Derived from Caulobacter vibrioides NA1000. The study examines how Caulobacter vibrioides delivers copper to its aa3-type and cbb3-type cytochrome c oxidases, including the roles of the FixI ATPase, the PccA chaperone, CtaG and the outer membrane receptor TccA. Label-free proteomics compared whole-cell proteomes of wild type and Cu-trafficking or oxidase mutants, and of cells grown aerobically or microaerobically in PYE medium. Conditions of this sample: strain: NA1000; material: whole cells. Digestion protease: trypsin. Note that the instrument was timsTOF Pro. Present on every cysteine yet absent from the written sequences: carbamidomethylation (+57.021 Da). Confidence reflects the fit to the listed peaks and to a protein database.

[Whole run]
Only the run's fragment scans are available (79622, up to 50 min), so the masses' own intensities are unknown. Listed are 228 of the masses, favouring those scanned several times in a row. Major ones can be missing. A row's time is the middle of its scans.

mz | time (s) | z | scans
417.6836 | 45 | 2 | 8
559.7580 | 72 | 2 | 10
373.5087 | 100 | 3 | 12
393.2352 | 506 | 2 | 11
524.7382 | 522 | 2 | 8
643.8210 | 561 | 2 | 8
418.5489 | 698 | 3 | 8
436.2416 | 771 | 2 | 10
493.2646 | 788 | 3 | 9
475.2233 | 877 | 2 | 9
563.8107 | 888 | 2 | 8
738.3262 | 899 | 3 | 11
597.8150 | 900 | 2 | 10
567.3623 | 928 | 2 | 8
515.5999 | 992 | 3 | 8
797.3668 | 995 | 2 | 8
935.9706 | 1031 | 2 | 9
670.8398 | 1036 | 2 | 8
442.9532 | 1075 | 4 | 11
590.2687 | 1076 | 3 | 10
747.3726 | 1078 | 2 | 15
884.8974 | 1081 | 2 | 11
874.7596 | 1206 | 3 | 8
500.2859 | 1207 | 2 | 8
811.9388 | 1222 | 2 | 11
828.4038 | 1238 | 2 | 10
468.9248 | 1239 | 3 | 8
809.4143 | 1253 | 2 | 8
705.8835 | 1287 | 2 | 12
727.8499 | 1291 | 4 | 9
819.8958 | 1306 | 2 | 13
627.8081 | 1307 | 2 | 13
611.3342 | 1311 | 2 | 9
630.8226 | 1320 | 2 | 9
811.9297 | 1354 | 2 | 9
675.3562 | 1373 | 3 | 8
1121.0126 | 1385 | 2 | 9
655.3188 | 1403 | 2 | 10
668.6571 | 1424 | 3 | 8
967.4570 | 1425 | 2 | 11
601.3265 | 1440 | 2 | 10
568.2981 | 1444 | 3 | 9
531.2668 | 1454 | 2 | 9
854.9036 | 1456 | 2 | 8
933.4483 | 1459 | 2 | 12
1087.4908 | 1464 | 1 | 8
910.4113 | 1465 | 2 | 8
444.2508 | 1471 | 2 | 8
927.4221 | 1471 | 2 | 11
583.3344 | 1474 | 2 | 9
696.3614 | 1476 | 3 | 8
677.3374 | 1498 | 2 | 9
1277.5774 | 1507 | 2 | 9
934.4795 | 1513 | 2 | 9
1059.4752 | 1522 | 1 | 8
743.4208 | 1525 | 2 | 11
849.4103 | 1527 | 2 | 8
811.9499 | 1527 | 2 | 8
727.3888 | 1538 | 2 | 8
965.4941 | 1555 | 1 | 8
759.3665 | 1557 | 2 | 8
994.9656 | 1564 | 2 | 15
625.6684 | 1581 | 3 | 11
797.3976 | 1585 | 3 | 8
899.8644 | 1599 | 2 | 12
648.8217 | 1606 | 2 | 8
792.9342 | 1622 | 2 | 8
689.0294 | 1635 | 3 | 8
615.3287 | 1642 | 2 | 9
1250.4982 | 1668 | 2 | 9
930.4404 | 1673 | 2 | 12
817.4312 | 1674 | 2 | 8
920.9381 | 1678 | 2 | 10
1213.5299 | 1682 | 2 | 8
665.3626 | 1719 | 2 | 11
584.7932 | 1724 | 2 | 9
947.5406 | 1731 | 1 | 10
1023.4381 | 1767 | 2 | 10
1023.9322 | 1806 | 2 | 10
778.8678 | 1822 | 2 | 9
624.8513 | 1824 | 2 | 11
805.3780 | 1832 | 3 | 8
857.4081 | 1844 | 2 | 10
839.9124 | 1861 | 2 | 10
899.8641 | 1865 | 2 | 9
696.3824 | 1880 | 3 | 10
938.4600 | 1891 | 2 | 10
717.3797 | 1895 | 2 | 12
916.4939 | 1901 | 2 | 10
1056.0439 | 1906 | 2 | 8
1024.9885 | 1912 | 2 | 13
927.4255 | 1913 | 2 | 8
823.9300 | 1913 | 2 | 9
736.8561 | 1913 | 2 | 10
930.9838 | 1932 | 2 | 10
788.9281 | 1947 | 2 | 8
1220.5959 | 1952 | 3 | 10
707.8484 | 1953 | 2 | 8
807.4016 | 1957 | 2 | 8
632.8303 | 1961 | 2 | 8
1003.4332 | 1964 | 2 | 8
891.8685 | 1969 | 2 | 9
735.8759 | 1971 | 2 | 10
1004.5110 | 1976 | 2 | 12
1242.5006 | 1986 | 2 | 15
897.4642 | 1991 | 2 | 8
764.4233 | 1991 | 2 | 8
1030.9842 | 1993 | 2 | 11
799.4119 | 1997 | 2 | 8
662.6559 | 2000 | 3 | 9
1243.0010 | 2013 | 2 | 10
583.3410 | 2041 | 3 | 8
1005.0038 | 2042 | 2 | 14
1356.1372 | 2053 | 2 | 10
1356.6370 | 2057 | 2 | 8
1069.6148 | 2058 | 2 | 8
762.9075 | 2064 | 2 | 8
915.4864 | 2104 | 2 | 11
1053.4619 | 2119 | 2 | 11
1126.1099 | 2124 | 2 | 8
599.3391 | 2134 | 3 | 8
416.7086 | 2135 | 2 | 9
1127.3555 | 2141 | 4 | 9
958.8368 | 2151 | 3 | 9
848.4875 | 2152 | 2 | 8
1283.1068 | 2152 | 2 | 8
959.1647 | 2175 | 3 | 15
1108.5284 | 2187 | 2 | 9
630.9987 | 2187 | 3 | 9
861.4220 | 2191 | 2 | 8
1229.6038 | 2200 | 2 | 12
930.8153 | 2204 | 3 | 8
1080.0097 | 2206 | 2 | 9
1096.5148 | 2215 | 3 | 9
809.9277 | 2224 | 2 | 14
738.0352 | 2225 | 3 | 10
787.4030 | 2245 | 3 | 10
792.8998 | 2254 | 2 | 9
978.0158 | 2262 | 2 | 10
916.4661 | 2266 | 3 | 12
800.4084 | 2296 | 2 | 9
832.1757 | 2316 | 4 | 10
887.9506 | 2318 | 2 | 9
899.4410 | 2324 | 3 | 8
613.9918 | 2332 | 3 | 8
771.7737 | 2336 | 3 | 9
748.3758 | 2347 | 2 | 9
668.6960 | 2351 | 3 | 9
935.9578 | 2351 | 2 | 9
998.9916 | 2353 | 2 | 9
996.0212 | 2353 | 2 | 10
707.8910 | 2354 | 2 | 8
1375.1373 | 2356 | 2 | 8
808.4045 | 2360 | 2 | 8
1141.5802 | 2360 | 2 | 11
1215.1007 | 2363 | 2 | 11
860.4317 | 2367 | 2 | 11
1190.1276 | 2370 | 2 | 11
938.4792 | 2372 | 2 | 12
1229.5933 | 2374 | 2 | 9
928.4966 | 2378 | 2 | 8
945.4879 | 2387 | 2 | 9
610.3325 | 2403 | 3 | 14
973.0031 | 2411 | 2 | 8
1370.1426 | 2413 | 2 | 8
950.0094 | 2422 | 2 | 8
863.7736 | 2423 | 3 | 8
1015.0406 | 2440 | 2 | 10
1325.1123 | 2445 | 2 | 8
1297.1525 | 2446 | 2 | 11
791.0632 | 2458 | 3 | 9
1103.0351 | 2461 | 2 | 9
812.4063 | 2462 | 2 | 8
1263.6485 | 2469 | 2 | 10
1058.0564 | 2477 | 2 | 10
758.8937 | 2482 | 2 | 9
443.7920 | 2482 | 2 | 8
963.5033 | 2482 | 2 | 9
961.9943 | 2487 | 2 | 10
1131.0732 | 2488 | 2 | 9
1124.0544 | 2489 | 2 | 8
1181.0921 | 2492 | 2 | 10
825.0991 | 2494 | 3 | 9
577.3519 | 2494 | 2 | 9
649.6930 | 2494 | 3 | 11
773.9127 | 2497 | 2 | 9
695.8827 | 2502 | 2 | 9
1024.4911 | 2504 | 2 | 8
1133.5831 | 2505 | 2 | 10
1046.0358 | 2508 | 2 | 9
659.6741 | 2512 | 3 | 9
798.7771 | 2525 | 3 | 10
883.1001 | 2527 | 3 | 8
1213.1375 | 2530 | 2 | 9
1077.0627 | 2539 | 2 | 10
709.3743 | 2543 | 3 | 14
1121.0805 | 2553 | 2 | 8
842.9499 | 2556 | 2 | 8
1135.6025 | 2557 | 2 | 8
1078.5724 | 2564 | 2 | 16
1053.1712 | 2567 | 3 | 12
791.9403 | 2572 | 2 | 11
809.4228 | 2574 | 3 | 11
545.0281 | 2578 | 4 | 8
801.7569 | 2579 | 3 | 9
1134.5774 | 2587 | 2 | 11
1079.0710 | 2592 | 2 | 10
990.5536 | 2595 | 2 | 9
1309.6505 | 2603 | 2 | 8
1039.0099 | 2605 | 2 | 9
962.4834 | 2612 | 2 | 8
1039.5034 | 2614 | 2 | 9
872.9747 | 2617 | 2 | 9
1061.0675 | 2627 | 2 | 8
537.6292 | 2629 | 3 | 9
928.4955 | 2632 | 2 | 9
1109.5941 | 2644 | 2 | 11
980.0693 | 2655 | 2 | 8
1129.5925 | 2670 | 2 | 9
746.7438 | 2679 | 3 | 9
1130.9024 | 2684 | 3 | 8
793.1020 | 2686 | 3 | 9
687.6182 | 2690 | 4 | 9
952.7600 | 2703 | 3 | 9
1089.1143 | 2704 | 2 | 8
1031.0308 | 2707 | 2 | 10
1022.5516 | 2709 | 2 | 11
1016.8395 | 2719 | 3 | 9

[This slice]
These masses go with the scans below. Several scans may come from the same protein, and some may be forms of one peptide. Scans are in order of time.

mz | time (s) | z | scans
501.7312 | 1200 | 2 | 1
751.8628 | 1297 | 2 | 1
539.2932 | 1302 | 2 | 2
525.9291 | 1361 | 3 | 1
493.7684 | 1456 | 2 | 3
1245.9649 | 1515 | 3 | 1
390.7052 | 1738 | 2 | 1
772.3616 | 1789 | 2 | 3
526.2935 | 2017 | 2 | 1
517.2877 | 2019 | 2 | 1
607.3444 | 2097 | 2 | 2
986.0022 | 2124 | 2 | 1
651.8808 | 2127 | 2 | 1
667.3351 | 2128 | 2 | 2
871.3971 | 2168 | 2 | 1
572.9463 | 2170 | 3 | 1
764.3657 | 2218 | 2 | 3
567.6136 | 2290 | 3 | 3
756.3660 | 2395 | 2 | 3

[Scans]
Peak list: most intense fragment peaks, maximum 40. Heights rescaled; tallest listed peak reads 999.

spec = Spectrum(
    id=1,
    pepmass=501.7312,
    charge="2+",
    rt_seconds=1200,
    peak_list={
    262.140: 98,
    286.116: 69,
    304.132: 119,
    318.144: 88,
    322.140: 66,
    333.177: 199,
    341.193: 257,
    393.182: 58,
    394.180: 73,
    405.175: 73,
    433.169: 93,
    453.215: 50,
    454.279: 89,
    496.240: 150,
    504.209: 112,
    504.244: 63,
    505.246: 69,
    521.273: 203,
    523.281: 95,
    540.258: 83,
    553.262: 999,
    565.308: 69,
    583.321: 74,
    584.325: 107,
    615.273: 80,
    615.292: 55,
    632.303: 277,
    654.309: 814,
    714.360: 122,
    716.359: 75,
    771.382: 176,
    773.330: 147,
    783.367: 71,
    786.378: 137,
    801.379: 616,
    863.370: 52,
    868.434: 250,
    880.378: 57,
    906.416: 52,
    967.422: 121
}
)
Assignment: SNFTGYADK (99%)
Source protein: Very-long-chain acyl-CoA synthetase (CCNA_02384, A0A0H3CAI6)
Annotation: 553.262 -> y5 | 654.309 -> y6 | 801.379 -> y7 | 333.177 -> y3 | 496.240 -> y4 | 304.132 -> internal TGY-H2O | 262.140 -> y2 | 433.169 -> b4-NH3 | 783.367 -> y7-H2O | 322.140 -> internal TGY
Likely also present: KPDYQPGMELHGK (3+), giving 341.193 -> y3 | 454.279 -> y4 | 504.244 -> b4 | 583.321 -> y5 | 632.303 -> b5 | 714.360 -> y6 | 771.382 -> y7 | 786.378 -> b7 | 868.434 -> y8

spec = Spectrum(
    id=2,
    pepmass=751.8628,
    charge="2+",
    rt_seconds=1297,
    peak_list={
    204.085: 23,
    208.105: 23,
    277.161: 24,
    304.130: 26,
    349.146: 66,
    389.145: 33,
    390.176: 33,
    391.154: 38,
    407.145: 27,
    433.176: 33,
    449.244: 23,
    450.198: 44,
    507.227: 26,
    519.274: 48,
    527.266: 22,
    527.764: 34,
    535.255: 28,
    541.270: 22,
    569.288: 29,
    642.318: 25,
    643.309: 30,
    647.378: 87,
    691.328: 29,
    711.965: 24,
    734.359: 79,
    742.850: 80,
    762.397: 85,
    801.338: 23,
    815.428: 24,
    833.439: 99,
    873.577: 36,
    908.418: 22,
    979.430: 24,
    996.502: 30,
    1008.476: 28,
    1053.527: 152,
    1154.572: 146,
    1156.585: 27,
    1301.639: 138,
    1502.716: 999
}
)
Against scan 1, the neutral mass is about 500.26 Da heavier. Moved by the same mass: that scan's y2 to 762.397 (y7 here), y3 to 833.439 (y8 here), y4 to 996.502 (y9 here), y5 to 1053.527 (y10 here), y6 to 1154.572 (y11 here).
Assignment: SNFTGYADKAATEK (99%)
Source protein: Very-long-chain acyl-CoA synthetase (CCNA_02384, A0A0H3CAI6)
Annotation: 1502.716 -> prec | 1053.527 -> y10 | 1154.572 -> y11 | 1301.639 -> y12 | 833.439 -> y8 | 647.378 -> y6 | 762.397 -> y7 | 742.850 -> prec-H2O²⁺ | 349.146 -> b3 | 519.274 -> y5 | 450.198 -> b4 | 433.176 -> b4-NH3 | 996.502 -> y9 | 507.227 -> b5 | 642.318 -> y12-H2O²⁺ | 815.428 -> y8-H2O | 527.266 -> y10²⁺

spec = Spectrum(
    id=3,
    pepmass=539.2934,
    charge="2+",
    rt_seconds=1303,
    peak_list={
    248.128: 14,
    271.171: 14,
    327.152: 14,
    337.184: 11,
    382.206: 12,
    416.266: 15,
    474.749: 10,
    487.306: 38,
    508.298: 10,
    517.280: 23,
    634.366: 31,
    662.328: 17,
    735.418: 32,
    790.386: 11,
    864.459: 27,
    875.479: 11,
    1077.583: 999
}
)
Assignment: GRETFAQLR (90%)
Source protein: protein-glutamate O-methyltransferase (CCNA_03586, A0A0H3CBZ1)
Annotation: 1077.583 -> prec | 487.306 -> y4 | 735.418 -> y6 | 634.366 -> y5 | 864.459 -> y7 | 662.328 -> b6 | 416.266 -> y3 | 790.386 -> b7

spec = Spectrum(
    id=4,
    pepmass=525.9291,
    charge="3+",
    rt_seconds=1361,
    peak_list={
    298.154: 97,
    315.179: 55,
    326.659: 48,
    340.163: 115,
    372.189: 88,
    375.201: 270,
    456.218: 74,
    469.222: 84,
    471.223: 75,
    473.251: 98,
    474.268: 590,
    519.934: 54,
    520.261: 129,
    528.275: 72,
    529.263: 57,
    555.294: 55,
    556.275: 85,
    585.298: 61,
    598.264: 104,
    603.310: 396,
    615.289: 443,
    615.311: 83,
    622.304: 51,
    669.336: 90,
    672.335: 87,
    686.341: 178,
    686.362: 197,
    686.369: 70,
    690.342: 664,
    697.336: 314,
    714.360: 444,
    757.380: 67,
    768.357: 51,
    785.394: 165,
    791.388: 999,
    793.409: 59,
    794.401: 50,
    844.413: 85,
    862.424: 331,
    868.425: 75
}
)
Assignment: WKGENVATSEVAER (99%)
Source protein: Very-long-chain acyl-CoA synthetase (CCNA_02384, A0A0H3CAI6)
Annotation: 791.388 -> y7 | 690.342 -> y6 | 474.268 -> y4 | 714.360 -> b6 | 615.289 -> b5 | 603.310 -> y5 | 862.424 -> y8 | 697.336 -> b6-NH3 | 375.201 -> y3 | 686.362 -> a6 | 686.341 -> y13-H2O²⁺ | 785.394 -> b7 | 520.261 -> prec-NH3³⁺ | 598.264 -> b5-NH3 | 298.154 -> b2-NH3 | 672.335 -> y6-H2O | 844.413 -> y8-H2O | 868.425 -> b8-H2O | 585.298 -> y5-H2O | 529.263 -> y10-H2O²⁺ | 315.179 -> b2 | 622.304 -> y12-H2O²⁺

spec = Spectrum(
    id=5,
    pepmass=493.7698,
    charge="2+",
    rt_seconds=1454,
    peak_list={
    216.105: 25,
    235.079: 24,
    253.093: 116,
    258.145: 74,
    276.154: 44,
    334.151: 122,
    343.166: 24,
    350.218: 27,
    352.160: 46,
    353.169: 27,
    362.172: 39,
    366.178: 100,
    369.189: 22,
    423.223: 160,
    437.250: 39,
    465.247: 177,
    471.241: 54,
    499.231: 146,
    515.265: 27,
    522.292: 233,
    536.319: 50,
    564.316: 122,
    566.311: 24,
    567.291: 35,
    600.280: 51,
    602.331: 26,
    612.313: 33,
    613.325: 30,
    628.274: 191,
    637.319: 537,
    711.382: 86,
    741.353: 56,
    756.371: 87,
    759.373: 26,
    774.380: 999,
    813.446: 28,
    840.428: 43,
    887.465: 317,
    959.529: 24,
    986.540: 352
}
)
Assignment: VLHDVFEK (99%)
Source protein: Very-long-chain acyl-CoA synthetase (CCNA_02384, A0A0H3CAI6)
Annotation: 774.380 -> y6 | 637.319 -> y5 | 887.465 -> y7 | 522.292 -> y4 | 465.247 -> b4 | 423.223 -> y3 | 499.231 -> internal HDVF | 564.316 -> b5 | 253.093 -> internal HD | 366.178 -> internal LHD | 756.371 -> y6-H2O | 711.382 -> b6 | 258.145 -> y2-H2O | 536.319 -> a5 | 352.160 -> internal HDV | 276.154 -> y2 | 840.428 -> b7 | 437.250 -> a4 | 362.172 -> internal DVF | 350.218 -> b3

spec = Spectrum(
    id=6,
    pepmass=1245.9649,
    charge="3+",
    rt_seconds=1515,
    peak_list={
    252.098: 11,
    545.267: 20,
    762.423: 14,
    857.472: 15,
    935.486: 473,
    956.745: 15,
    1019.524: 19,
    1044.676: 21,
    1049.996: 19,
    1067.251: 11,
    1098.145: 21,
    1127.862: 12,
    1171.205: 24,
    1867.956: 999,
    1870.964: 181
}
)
Assignment: none found

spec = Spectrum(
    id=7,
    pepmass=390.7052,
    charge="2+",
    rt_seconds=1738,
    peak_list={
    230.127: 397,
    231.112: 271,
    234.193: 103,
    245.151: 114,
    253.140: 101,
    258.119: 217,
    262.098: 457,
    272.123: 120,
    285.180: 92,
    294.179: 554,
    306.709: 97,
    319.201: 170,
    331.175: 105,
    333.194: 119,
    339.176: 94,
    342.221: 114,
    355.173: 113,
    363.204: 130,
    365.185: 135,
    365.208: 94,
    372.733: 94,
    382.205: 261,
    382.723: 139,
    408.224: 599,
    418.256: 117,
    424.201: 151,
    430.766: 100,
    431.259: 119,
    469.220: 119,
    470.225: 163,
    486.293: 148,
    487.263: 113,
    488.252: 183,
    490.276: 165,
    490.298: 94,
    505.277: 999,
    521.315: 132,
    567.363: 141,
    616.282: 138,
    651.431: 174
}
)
Assignment: AGFNPFK (60%)
Source protein: DUF3576 domain-containing protein (CCNA_03864, A0A0H3CEJ8), if the peptide is right
Annotation: 505.277 -> y4 | 294.179 -> y2 | 258.119 -> b3-H2O | 488.252 -> y4-NH3 | 616.282 -> b6-H2O | 469.220 -> b5-H2O | 487.263 -> y4-H2O | 253.140 -> y4²⁺

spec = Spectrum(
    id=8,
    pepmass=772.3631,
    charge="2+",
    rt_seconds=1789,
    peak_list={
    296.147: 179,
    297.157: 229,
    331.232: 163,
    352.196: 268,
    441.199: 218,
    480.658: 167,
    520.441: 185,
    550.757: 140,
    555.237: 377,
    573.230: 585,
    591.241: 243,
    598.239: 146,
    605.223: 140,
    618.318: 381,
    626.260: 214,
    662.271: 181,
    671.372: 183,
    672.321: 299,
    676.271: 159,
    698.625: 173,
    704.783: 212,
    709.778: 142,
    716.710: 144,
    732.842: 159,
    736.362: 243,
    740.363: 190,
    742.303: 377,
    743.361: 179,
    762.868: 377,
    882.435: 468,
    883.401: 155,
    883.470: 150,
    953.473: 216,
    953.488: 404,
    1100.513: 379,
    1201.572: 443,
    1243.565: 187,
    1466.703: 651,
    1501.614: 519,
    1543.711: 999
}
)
Assignment: EAAATM(+15.99)AFGM(+15.99)EALAK (90%)
Source protein: Nicotinate-nucleotide--dimethylbenzimidazole phosphoribosyltransferase (CCNA_01367, A0A0H3C745)
Annotation: 1543.711 -> prec | 573.230 -> b6-H2O | 882.435 -> y8 | 1201.572 -> y11 | 1100.513 -> y10 | 672.321 -> y13²⁺ | 591.241 -> b6 | 953.473 -> y9 | 740.363 -> prec-CH4SO²⁺ | 671.372 -> y7-CH4SO | 662.271 -> b7 | 331.232 -> y3 | 550.757 -> y10²⁺

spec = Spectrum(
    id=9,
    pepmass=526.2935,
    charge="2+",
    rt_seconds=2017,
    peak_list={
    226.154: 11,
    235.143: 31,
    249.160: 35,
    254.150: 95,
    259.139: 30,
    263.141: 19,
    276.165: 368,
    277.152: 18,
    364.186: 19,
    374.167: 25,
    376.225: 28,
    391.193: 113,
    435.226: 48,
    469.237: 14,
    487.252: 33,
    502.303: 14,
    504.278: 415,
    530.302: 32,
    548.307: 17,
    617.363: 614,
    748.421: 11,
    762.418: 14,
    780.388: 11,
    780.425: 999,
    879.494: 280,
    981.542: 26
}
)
Assignment: ATVYILDTR (99%)
Source protein: DUF3576 domain-containing protein (CCNA_03864, A0A0H3CEJ8)
Annotation: 780.425 -> y6 | 617.363 -> y5 | 504.278 -> y4 | 276.165 -> y2 | 879.494 -> y7 | 391.193 -> y3 | 254.150 -> b3-H2O | 435.226 -> b4 | 249.160 -> internal YI-CO | 487.252 -> y4-NH3 | 530.302 -> b5-H2O | 235.143 -> internal VY-CO | 259.139 -> y2-NH3 | 376.225 -> internal VYI | 374.167 -> y3-NH3 | 263.141 -> internal VY | 364.186 -> internal TVY | 277.152 -> internal YI | 548.307 -> b5 | 762.418 -> y6-H2O

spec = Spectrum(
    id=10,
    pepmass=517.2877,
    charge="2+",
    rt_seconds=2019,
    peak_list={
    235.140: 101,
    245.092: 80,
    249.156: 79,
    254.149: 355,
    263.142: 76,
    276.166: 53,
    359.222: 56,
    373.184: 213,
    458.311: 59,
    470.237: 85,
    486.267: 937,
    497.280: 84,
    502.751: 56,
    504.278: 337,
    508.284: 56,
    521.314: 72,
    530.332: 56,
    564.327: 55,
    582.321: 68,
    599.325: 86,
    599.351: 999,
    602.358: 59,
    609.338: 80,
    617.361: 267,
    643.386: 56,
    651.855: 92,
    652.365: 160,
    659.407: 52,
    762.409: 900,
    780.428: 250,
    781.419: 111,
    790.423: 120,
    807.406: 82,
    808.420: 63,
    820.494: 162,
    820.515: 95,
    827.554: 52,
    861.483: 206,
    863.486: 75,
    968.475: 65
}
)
Assignment: unknown

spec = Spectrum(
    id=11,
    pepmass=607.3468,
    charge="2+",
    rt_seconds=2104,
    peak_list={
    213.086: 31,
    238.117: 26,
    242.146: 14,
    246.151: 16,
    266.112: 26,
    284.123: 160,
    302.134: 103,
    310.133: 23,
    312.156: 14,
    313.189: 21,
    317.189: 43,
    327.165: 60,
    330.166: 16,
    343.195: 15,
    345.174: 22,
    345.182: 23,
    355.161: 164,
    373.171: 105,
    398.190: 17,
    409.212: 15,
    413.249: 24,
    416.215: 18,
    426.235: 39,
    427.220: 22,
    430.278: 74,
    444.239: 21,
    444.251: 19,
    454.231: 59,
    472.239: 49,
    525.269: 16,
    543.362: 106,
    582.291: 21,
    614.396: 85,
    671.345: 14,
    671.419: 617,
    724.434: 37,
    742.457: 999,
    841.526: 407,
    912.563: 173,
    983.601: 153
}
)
Assignment: ETAAVAGAILAAR (99%)
Source protein: Nicotinate-nucleotide--dimethylbenzimidazole phosphoribosyltransferase (CCNA_01367, A0A0H3C745)
Annotation: 742.457 -> y8 | 671.419 -> y7 | 841.526 -> y9 | 912.563 -> y10 | 355.161 -> b4-H2O | 284.123 -> b3-H2O | 983.601 -> y11 | 543.362 -> y5 | 373.171 -> b4 | 302.134 -> b3 | 614.396 -> y6 | 430.278 -> y4 | 454.231 -> b5-H2O | 472.239 -> b5 | 317.189 -> y3 | 213.086 -> b2-H2O | 413.249 -> y4-NH3 | 345.174 -> a4 | 313.189 -> internal AAVA | 582.291 -> b7-H2O | 246.151 -> y2 | 525.269 -> b6-H2O | 343.195 -> internal TAAV | 671.345 -> b8

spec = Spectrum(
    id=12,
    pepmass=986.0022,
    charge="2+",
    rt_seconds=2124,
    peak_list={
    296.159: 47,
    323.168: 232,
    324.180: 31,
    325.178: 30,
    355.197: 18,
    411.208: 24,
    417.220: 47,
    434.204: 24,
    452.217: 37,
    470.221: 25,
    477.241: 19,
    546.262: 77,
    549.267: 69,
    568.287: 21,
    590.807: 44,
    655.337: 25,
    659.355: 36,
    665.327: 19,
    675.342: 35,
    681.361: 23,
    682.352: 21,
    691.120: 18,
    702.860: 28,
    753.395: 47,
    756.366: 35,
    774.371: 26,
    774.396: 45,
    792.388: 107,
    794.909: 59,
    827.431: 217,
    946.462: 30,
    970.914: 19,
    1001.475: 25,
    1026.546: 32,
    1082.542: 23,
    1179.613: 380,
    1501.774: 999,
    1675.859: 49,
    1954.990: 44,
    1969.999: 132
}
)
Assignment: (-17.03)-QLASSPPQPGPTPALEQGGR (99%)
Source protein: Nicotinate-nucleotide--dimethylbenzimidazole phosphoribosyltransferase (CCNA_01367, A0A0H3C745)
Annotation: 1501.774 -> y15 | 1179.613 -> y12 | 827.431 -> y8 | 792.388 -> b8 | 546.262 -> y5 | 549.267 -> b6-H2O | 794.909 -> y16²⁺ | 1675.859 -> y17 | 417.220 -> y4 | 296.159 -> b3 | 452.217 -> b5-H2O | 659.355 -> y6 | 946.462 -> b10 | 702.860 -> y14²⁺ | 774.371 -> b8-H2O | 470.221 -> b5 | 1082.542 -> y11

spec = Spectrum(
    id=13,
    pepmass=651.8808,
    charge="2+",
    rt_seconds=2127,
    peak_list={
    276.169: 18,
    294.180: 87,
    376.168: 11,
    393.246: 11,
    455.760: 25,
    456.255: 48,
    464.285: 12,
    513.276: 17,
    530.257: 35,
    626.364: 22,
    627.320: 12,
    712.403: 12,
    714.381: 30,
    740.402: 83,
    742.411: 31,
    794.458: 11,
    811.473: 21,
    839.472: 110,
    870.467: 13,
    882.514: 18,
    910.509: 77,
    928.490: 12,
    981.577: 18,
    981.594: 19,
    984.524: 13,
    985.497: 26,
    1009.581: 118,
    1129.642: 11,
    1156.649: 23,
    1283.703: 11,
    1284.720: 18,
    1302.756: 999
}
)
Assignment: LRADGLNVAVFK (99%)
Source protein: DUF3576 domain-containing protein (CCNA_03864, A0A0H3CEJ8)
Annotation: 1302.756 -> prec | 1009.581 -> b10 | 839.472 -> b8 | 294.180 -> y2 | 740.402 -> b7 | 910.509 -> b9 | 456.255 -> b4 | 455.760 -> b9²⁺ | 1156.649 -> b11 | 626.364 -> b6 | 811.473 -> a8 | 882.514 -> a9 | 276.169 -> y2-H2O | 981.577 -> a10 | 513.276 -> b5 | 464.285 -> y4 | 393.246 -> y3

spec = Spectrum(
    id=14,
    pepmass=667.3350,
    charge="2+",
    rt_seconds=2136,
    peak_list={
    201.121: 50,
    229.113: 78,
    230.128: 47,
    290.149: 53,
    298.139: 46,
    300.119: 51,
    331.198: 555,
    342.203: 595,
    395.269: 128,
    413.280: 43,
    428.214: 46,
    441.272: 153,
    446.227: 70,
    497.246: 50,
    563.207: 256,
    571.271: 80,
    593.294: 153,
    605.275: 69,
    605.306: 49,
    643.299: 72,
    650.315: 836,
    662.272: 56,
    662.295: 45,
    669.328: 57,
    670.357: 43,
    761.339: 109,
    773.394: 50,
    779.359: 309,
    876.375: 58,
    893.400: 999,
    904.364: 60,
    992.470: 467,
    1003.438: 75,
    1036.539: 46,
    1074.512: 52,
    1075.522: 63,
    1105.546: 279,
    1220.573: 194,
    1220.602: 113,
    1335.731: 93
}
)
Assignment: IDLVNEGFDPSK (99%)
Source protein: Very-long-chain acyl-CoA synthetase (CCNA_02384, A0A0H3CAI6)
Annotation: 893.400 -> y8 | 650.315 -> y6 | 342.203 -> b3 | 331.198 -> y3 | 992.470 -> y9 | 779.359 -> y7 | 1105.546 -> y10 | 1220.573 -> y11 | 441.272 -> b4 | 593.294 -> y5 | 446.227 -> y4 | 876.375 -> y8-NH3 | 300.119 -> internal DPS | 201.121 -> a2 | 428.214 -> y4-H2O

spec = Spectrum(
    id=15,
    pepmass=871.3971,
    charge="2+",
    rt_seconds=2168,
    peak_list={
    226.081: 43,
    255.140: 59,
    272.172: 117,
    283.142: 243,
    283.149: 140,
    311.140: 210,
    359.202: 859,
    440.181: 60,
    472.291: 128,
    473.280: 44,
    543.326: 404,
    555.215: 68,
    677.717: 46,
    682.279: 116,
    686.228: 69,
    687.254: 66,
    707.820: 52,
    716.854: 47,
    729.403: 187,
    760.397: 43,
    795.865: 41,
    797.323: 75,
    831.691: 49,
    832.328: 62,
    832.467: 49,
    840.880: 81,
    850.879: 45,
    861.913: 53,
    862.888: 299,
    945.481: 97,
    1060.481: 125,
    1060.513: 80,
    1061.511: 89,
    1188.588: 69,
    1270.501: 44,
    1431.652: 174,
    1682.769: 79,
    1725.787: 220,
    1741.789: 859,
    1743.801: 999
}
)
Assignment: YFENQDDTWAISPR (99%)
Source protein: protein-glutamate O-methyltransferase (CCNA_03586, A0A0H3CBZ1)
Annotation: 1741.789 -> prec | 359.202 -> y3 | 543.326 -> y5 | 862.888 -> prec-NH3²⁺ | 283.142 -> a2 | 311.140 -> b2 | 729.403 -> y6 | 1431.652 -> y12 | 472.291 -> y4 | 272.172 -> y2 | 682.279 -> b5 | 945.481 -> y8 | 1061.511 -> y9+i | 1060.513 -> y9 | 797.323 -> b6 | 1188.588 -> y10 | 440.181 -> b3 | 255.140 -> y2-NH3 | 707.820 -> y12-NH3²⁺ | 1270.501 -> b10

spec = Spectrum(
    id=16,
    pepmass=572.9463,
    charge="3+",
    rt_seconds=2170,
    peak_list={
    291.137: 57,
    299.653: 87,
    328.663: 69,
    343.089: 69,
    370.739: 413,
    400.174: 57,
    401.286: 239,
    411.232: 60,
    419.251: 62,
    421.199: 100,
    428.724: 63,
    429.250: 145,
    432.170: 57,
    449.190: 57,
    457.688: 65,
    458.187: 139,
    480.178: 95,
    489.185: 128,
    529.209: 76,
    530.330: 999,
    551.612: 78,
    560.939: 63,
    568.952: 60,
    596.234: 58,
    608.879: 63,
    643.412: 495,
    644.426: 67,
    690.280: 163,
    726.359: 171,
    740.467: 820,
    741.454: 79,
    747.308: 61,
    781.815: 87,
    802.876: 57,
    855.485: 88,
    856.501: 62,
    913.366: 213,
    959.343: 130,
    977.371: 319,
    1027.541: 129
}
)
Assignment: AREEGM(+15.99)GDDPLEILR (99%)
Source protein: Nicotinate-nucleotide--dimethylbenzimidazole phosphoribosyltransferase (CCNA_01367, A0A0H3C745)
Annotation: 530.330 -> y4 | 740.467 -> y6 | 643.412 -> y5 | 370.739 -> y6²⁺ | 977.371 -> b9 | 401.286 -> y3 | 913.366 -> b9-CH4SO | 690.280 -> b6 | 959.343 -> b9-H2O | 1027.541 -> y9 | 489.185 -> b9²⁺ | 480.178 -> b9-H2O²⁺ | 855.485 -> y7 | 551.612 -> prec-CH4SO³⁺ | 747.308 -> b7

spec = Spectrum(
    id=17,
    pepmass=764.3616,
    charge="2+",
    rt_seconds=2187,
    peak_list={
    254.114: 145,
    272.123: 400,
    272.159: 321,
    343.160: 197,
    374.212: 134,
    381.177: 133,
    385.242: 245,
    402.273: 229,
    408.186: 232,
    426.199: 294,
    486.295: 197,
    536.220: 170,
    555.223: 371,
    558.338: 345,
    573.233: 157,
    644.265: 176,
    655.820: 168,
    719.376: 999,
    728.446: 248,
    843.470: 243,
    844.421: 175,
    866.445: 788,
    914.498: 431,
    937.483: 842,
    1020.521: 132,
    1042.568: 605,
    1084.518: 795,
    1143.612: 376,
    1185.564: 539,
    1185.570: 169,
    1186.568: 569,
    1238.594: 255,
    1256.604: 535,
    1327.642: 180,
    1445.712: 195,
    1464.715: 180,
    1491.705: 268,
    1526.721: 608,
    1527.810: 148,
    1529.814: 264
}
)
Relative to scan 8, this peptide measures about 16.00 Da lighter. Moved by the same mass: that scan's y8 to 866.445, y9 to 937.483, y10 to 1084.518, y11 to 1185.564.
Assignment: EAAATM(+15.99)AFGMEALAK (99%)
Source protein: Nicotinate-nucleotide--dimethylbenzimidazole phosphoribosyltransferase (CCNA_01367, A0A0H3C745)
Annotation: 719.376 -> y7 | 937.483 -> y9 | 1084.518 -> y10 | 866.445 -> y8 | 1186.568 -> y11+i | 1185.564 -> y11 | 1256.604 -> y12 | 272.123 -> b3 | 426.199 -> b5-H2O | 1238.594 -> y12-H2O | 385.242 -> y4-NH3 | 402.273 -> y4 | 343.160 -> b4 | 1327.642 -> y13 | 644.265 -> b7-H2O | 573.233 -> b6-H2O | 254.114 -> b3-H2O | 1020.521 -> y10-CH4SO
Likely also present: TAVITGAADGIGLAAAR (2+), giving 272.159 -> b3 | 486.295 -> b5 | 558.338 -> y6 | 728.446 -> y8 | 843.470 -> y9 | 1042.568 -> y12 | 1143.612 -> y13

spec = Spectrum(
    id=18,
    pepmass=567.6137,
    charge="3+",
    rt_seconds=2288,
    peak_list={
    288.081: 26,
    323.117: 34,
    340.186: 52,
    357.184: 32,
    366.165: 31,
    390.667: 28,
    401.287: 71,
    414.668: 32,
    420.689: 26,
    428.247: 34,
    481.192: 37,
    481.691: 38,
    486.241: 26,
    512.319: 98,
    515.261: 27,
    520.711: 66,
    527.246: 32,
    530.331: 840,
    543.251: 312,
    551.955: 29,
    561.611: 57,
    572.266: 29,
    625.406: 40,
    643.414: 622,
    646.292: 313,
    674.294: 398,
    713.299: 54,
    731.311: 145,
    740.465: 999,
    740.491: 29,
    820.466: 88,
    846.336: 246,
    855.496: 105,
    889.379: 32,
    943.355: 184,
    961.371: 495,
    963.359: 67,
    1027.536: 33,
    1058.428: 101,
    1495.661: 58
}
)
Compared with scan 16, this peptide measures about 16.00 Da lighter. Shared peaks include that scan's y3, y4, y5, y6, y7 and y9. Moved by the same mass, divided by the ion's charge: scan 16's b6 to 674.294, b7 to 731.311, b9 to 961.371, b9²⁺ to 481.192.
Assignment: AREEGMGDDPLEILR (99%)
Source protein: Nicotinate-nucleotide--dimethylbenzimidazole phosphoribosyltransferase (CCNA_01367, A0A0H3C745)
Annotation: 740.465 -> y6 | 530.331 -> y4 | 643.414 -> y5 | 961.371 -> b9 | 674.294 -> b6 | 646.292 -> a6 | 543.251 -> b5 | 846.336 -> b8 | 943.355 -> b9-H2O | 731.311 -> b7 | 855.496 -> y7 | 1058.428 -> b10 | 512.319 -> y4-H2O | 401.287 -> y3 | 520.711 -> b10-H2O²⁺ | 561.611 -> prec-H2O³⁺ | 713.299 -> b7-H2O | 340.186 -> internal PLE | 625.406 -> y5-H2O | 481.691 -> b9²⁺+i | 481.192 -> b9²⁺ | 428.247 -> y7²⁺ | 1027.536 -> y9 | 357.184 -> b3 | 414.668 -> b8-H2O²⁺ | 366.165 -> b7²⁺ | 515.261 -> a5 | 288.081 -> internal GDD

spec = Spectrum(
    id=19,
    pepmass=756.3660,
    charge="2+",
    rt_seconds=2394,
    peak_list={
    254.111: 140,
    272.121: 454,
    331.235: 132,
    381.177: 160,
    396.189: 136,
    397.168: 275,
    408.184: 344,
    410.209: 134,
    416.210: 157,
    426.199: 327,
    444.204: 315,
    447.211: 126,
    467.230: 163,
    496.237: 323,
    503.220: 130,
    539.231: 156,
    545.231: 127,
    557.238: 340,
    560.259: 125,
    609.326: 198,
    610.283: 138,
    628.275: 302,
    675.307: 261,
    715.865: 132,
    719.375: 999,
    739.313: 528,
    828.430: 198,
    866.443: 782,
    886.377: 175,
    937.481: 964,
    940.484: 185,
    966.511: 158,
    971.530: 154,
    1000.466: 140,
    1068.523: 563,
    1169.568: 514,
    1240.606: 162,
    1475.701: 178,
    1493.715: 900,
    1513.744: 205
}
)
Against scan 17, the neutral mass is about 15.99 Da lighter. Recurring here: scan 17's b3, y7, y8 and y9. Shifted by that mass: that scan's y10 to 1068.523, y11 to 1169.568, y12 to 1240.606.
Assignment: EAAATMAFGMEALAK (99%)
Source protein: Nicotinate-nucleotide--dimethylbenzimidazole phosphoribosyltransferase (CCNA_01367, A0A0H3C745)
Annotation: 719.375 -> y7 | 937.481 -> y9 | 866.443 -> y8 | 1068.523 -> y10 | 1169.568 -> y11 | 272.121 -> b3 | 557.238 -> b6-H2O | 426.199 -> b5-H2O | 444.204 -> b5 | 628.275 -> b7-H2O | 1240.606 -> y12 | 254.111 -> b3-H2O | 331.235 -> y3

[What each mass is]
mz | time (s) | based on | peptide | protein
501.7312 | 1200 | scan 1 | SNFTGYADK | Very-long-chain acyl-CoA synthetase (A0A0H3CAI6)
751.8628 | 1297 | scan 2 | SNFTGYADKAATEK | Very-long-chain acyl-CoA synthetase (A0A0H3CAI6)
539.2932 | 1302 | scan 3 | GRETFAQLR | protein-glutamate O-methyltransferase (A0A0H3CBZ1)
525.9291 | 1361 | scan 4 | WKGENVATSEVAER | Very-long-chain acyl-CoA synthetase (A0A0H3CAI6)
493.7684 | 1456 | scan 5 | VLHDVFEK | Very-long-chain acyl-CoA synthetase (A0A0H3CAI6)
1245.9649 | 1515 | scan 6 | unlabelled | -
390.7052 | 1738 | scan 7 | AGFNPFK (uncertain) | DUF3576 domain-containing protein (A0A0H3CEJ8), if the peptide is right
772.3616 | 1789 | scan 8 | EAAATM(+15.99)AFGM(+15.99)EALAK | Nicotinate-nucleotide--dimethylbenzimidazole phosphoribosyltransferase (A0A0H3C745)
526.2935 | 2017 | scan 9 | ATVYILDTR | DUF3576 domain-containing protein (A0A0H3CEJ8)
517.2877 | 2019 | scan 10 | unlabelled | -
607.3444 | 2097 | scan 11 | ETAAVAGAILAAR | Nicotinate-nucleotide--dimethylbenzimidazole phosphoribosyltransferase (A0A0H3C745)
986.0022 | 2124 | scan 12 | (-17.03)-QLASSPPQPGPTPALEQGGR | Nicotinate-nucleotide--dimethylbenzimidazole phosphoribosyltransferase (A0A0H3C745)
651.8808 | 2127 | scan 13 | LRADGLNVAVFK | DUF3576 domain-containing protein (A0A0H3CEJ8)
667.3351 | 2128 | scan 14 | IDLVNEGFDPSK | Very-long-chain acyl-CoA synthetase (A0A0H3CAI6)
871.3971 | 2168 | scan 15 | YFENQDDTWAISPR | protein-glutamate O-methyltransferase (A0A0H3CBZ1)
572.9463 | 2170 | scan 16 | AREEGM(+15.99)GDDPLEILR | Nicotinate-nucleotide--dimethylbenzimidazole phosphoribosyltransferase (A0A0H3C745)
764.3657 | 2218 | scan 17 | EAAATM(+15.99)AFGMEALAK | Nicotinate-nucleotide--dimethylbenzimidazole phosphoribosyltransferase (A0A0H3C745)
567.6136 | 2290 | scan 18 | AREEGMGDDPLEILR | Nicotinate-nucleotide--dimethylbenzimidazole phosphoribosyltransferase (A0A0H3C745)
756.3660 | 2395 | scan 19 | EAAATMAFGMEALAK | Nicotinate-nucleotide--dimethylbenzimidazole phosphoribosyltransferase (A0A0H3C745)

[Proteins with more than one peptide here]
- Scans 1, 2, 4, 5 and 14: 5 peptides of Very-long-chain acyl-CoA synthetase (CCNA_02384, A0A0H3CAI6). These scans cover residues 413-426, 428-435, 466-479 and 553-564 of its 596 residues.
- Scans 3 and 15: 2 peptides of protein-glutamate O-methyltransferase (CCNA_03586, A0A0H3CBZ1). These scans cover residues 78-86 and 171-184 of its 276 residues.
- Scans 8, 11, 12, 16, 17, 18 and 19: 4 peptides of Nicotinate-nucleotide--dimethylbenzimidazole phosphoribosyltransferase (CCNA_01367, A0A0H3C745). These scans cover residues 14-33, 122-136, 183-197 and 203-215 of its 296 residues.
- Scans 9 and 13: 2 peptides of DUF3576 domain-containing protein (CCNA_03864, A0A0H3CEJ8). These scans cover residues 115-135 of its 175 residues. Scan 7 may belong here too.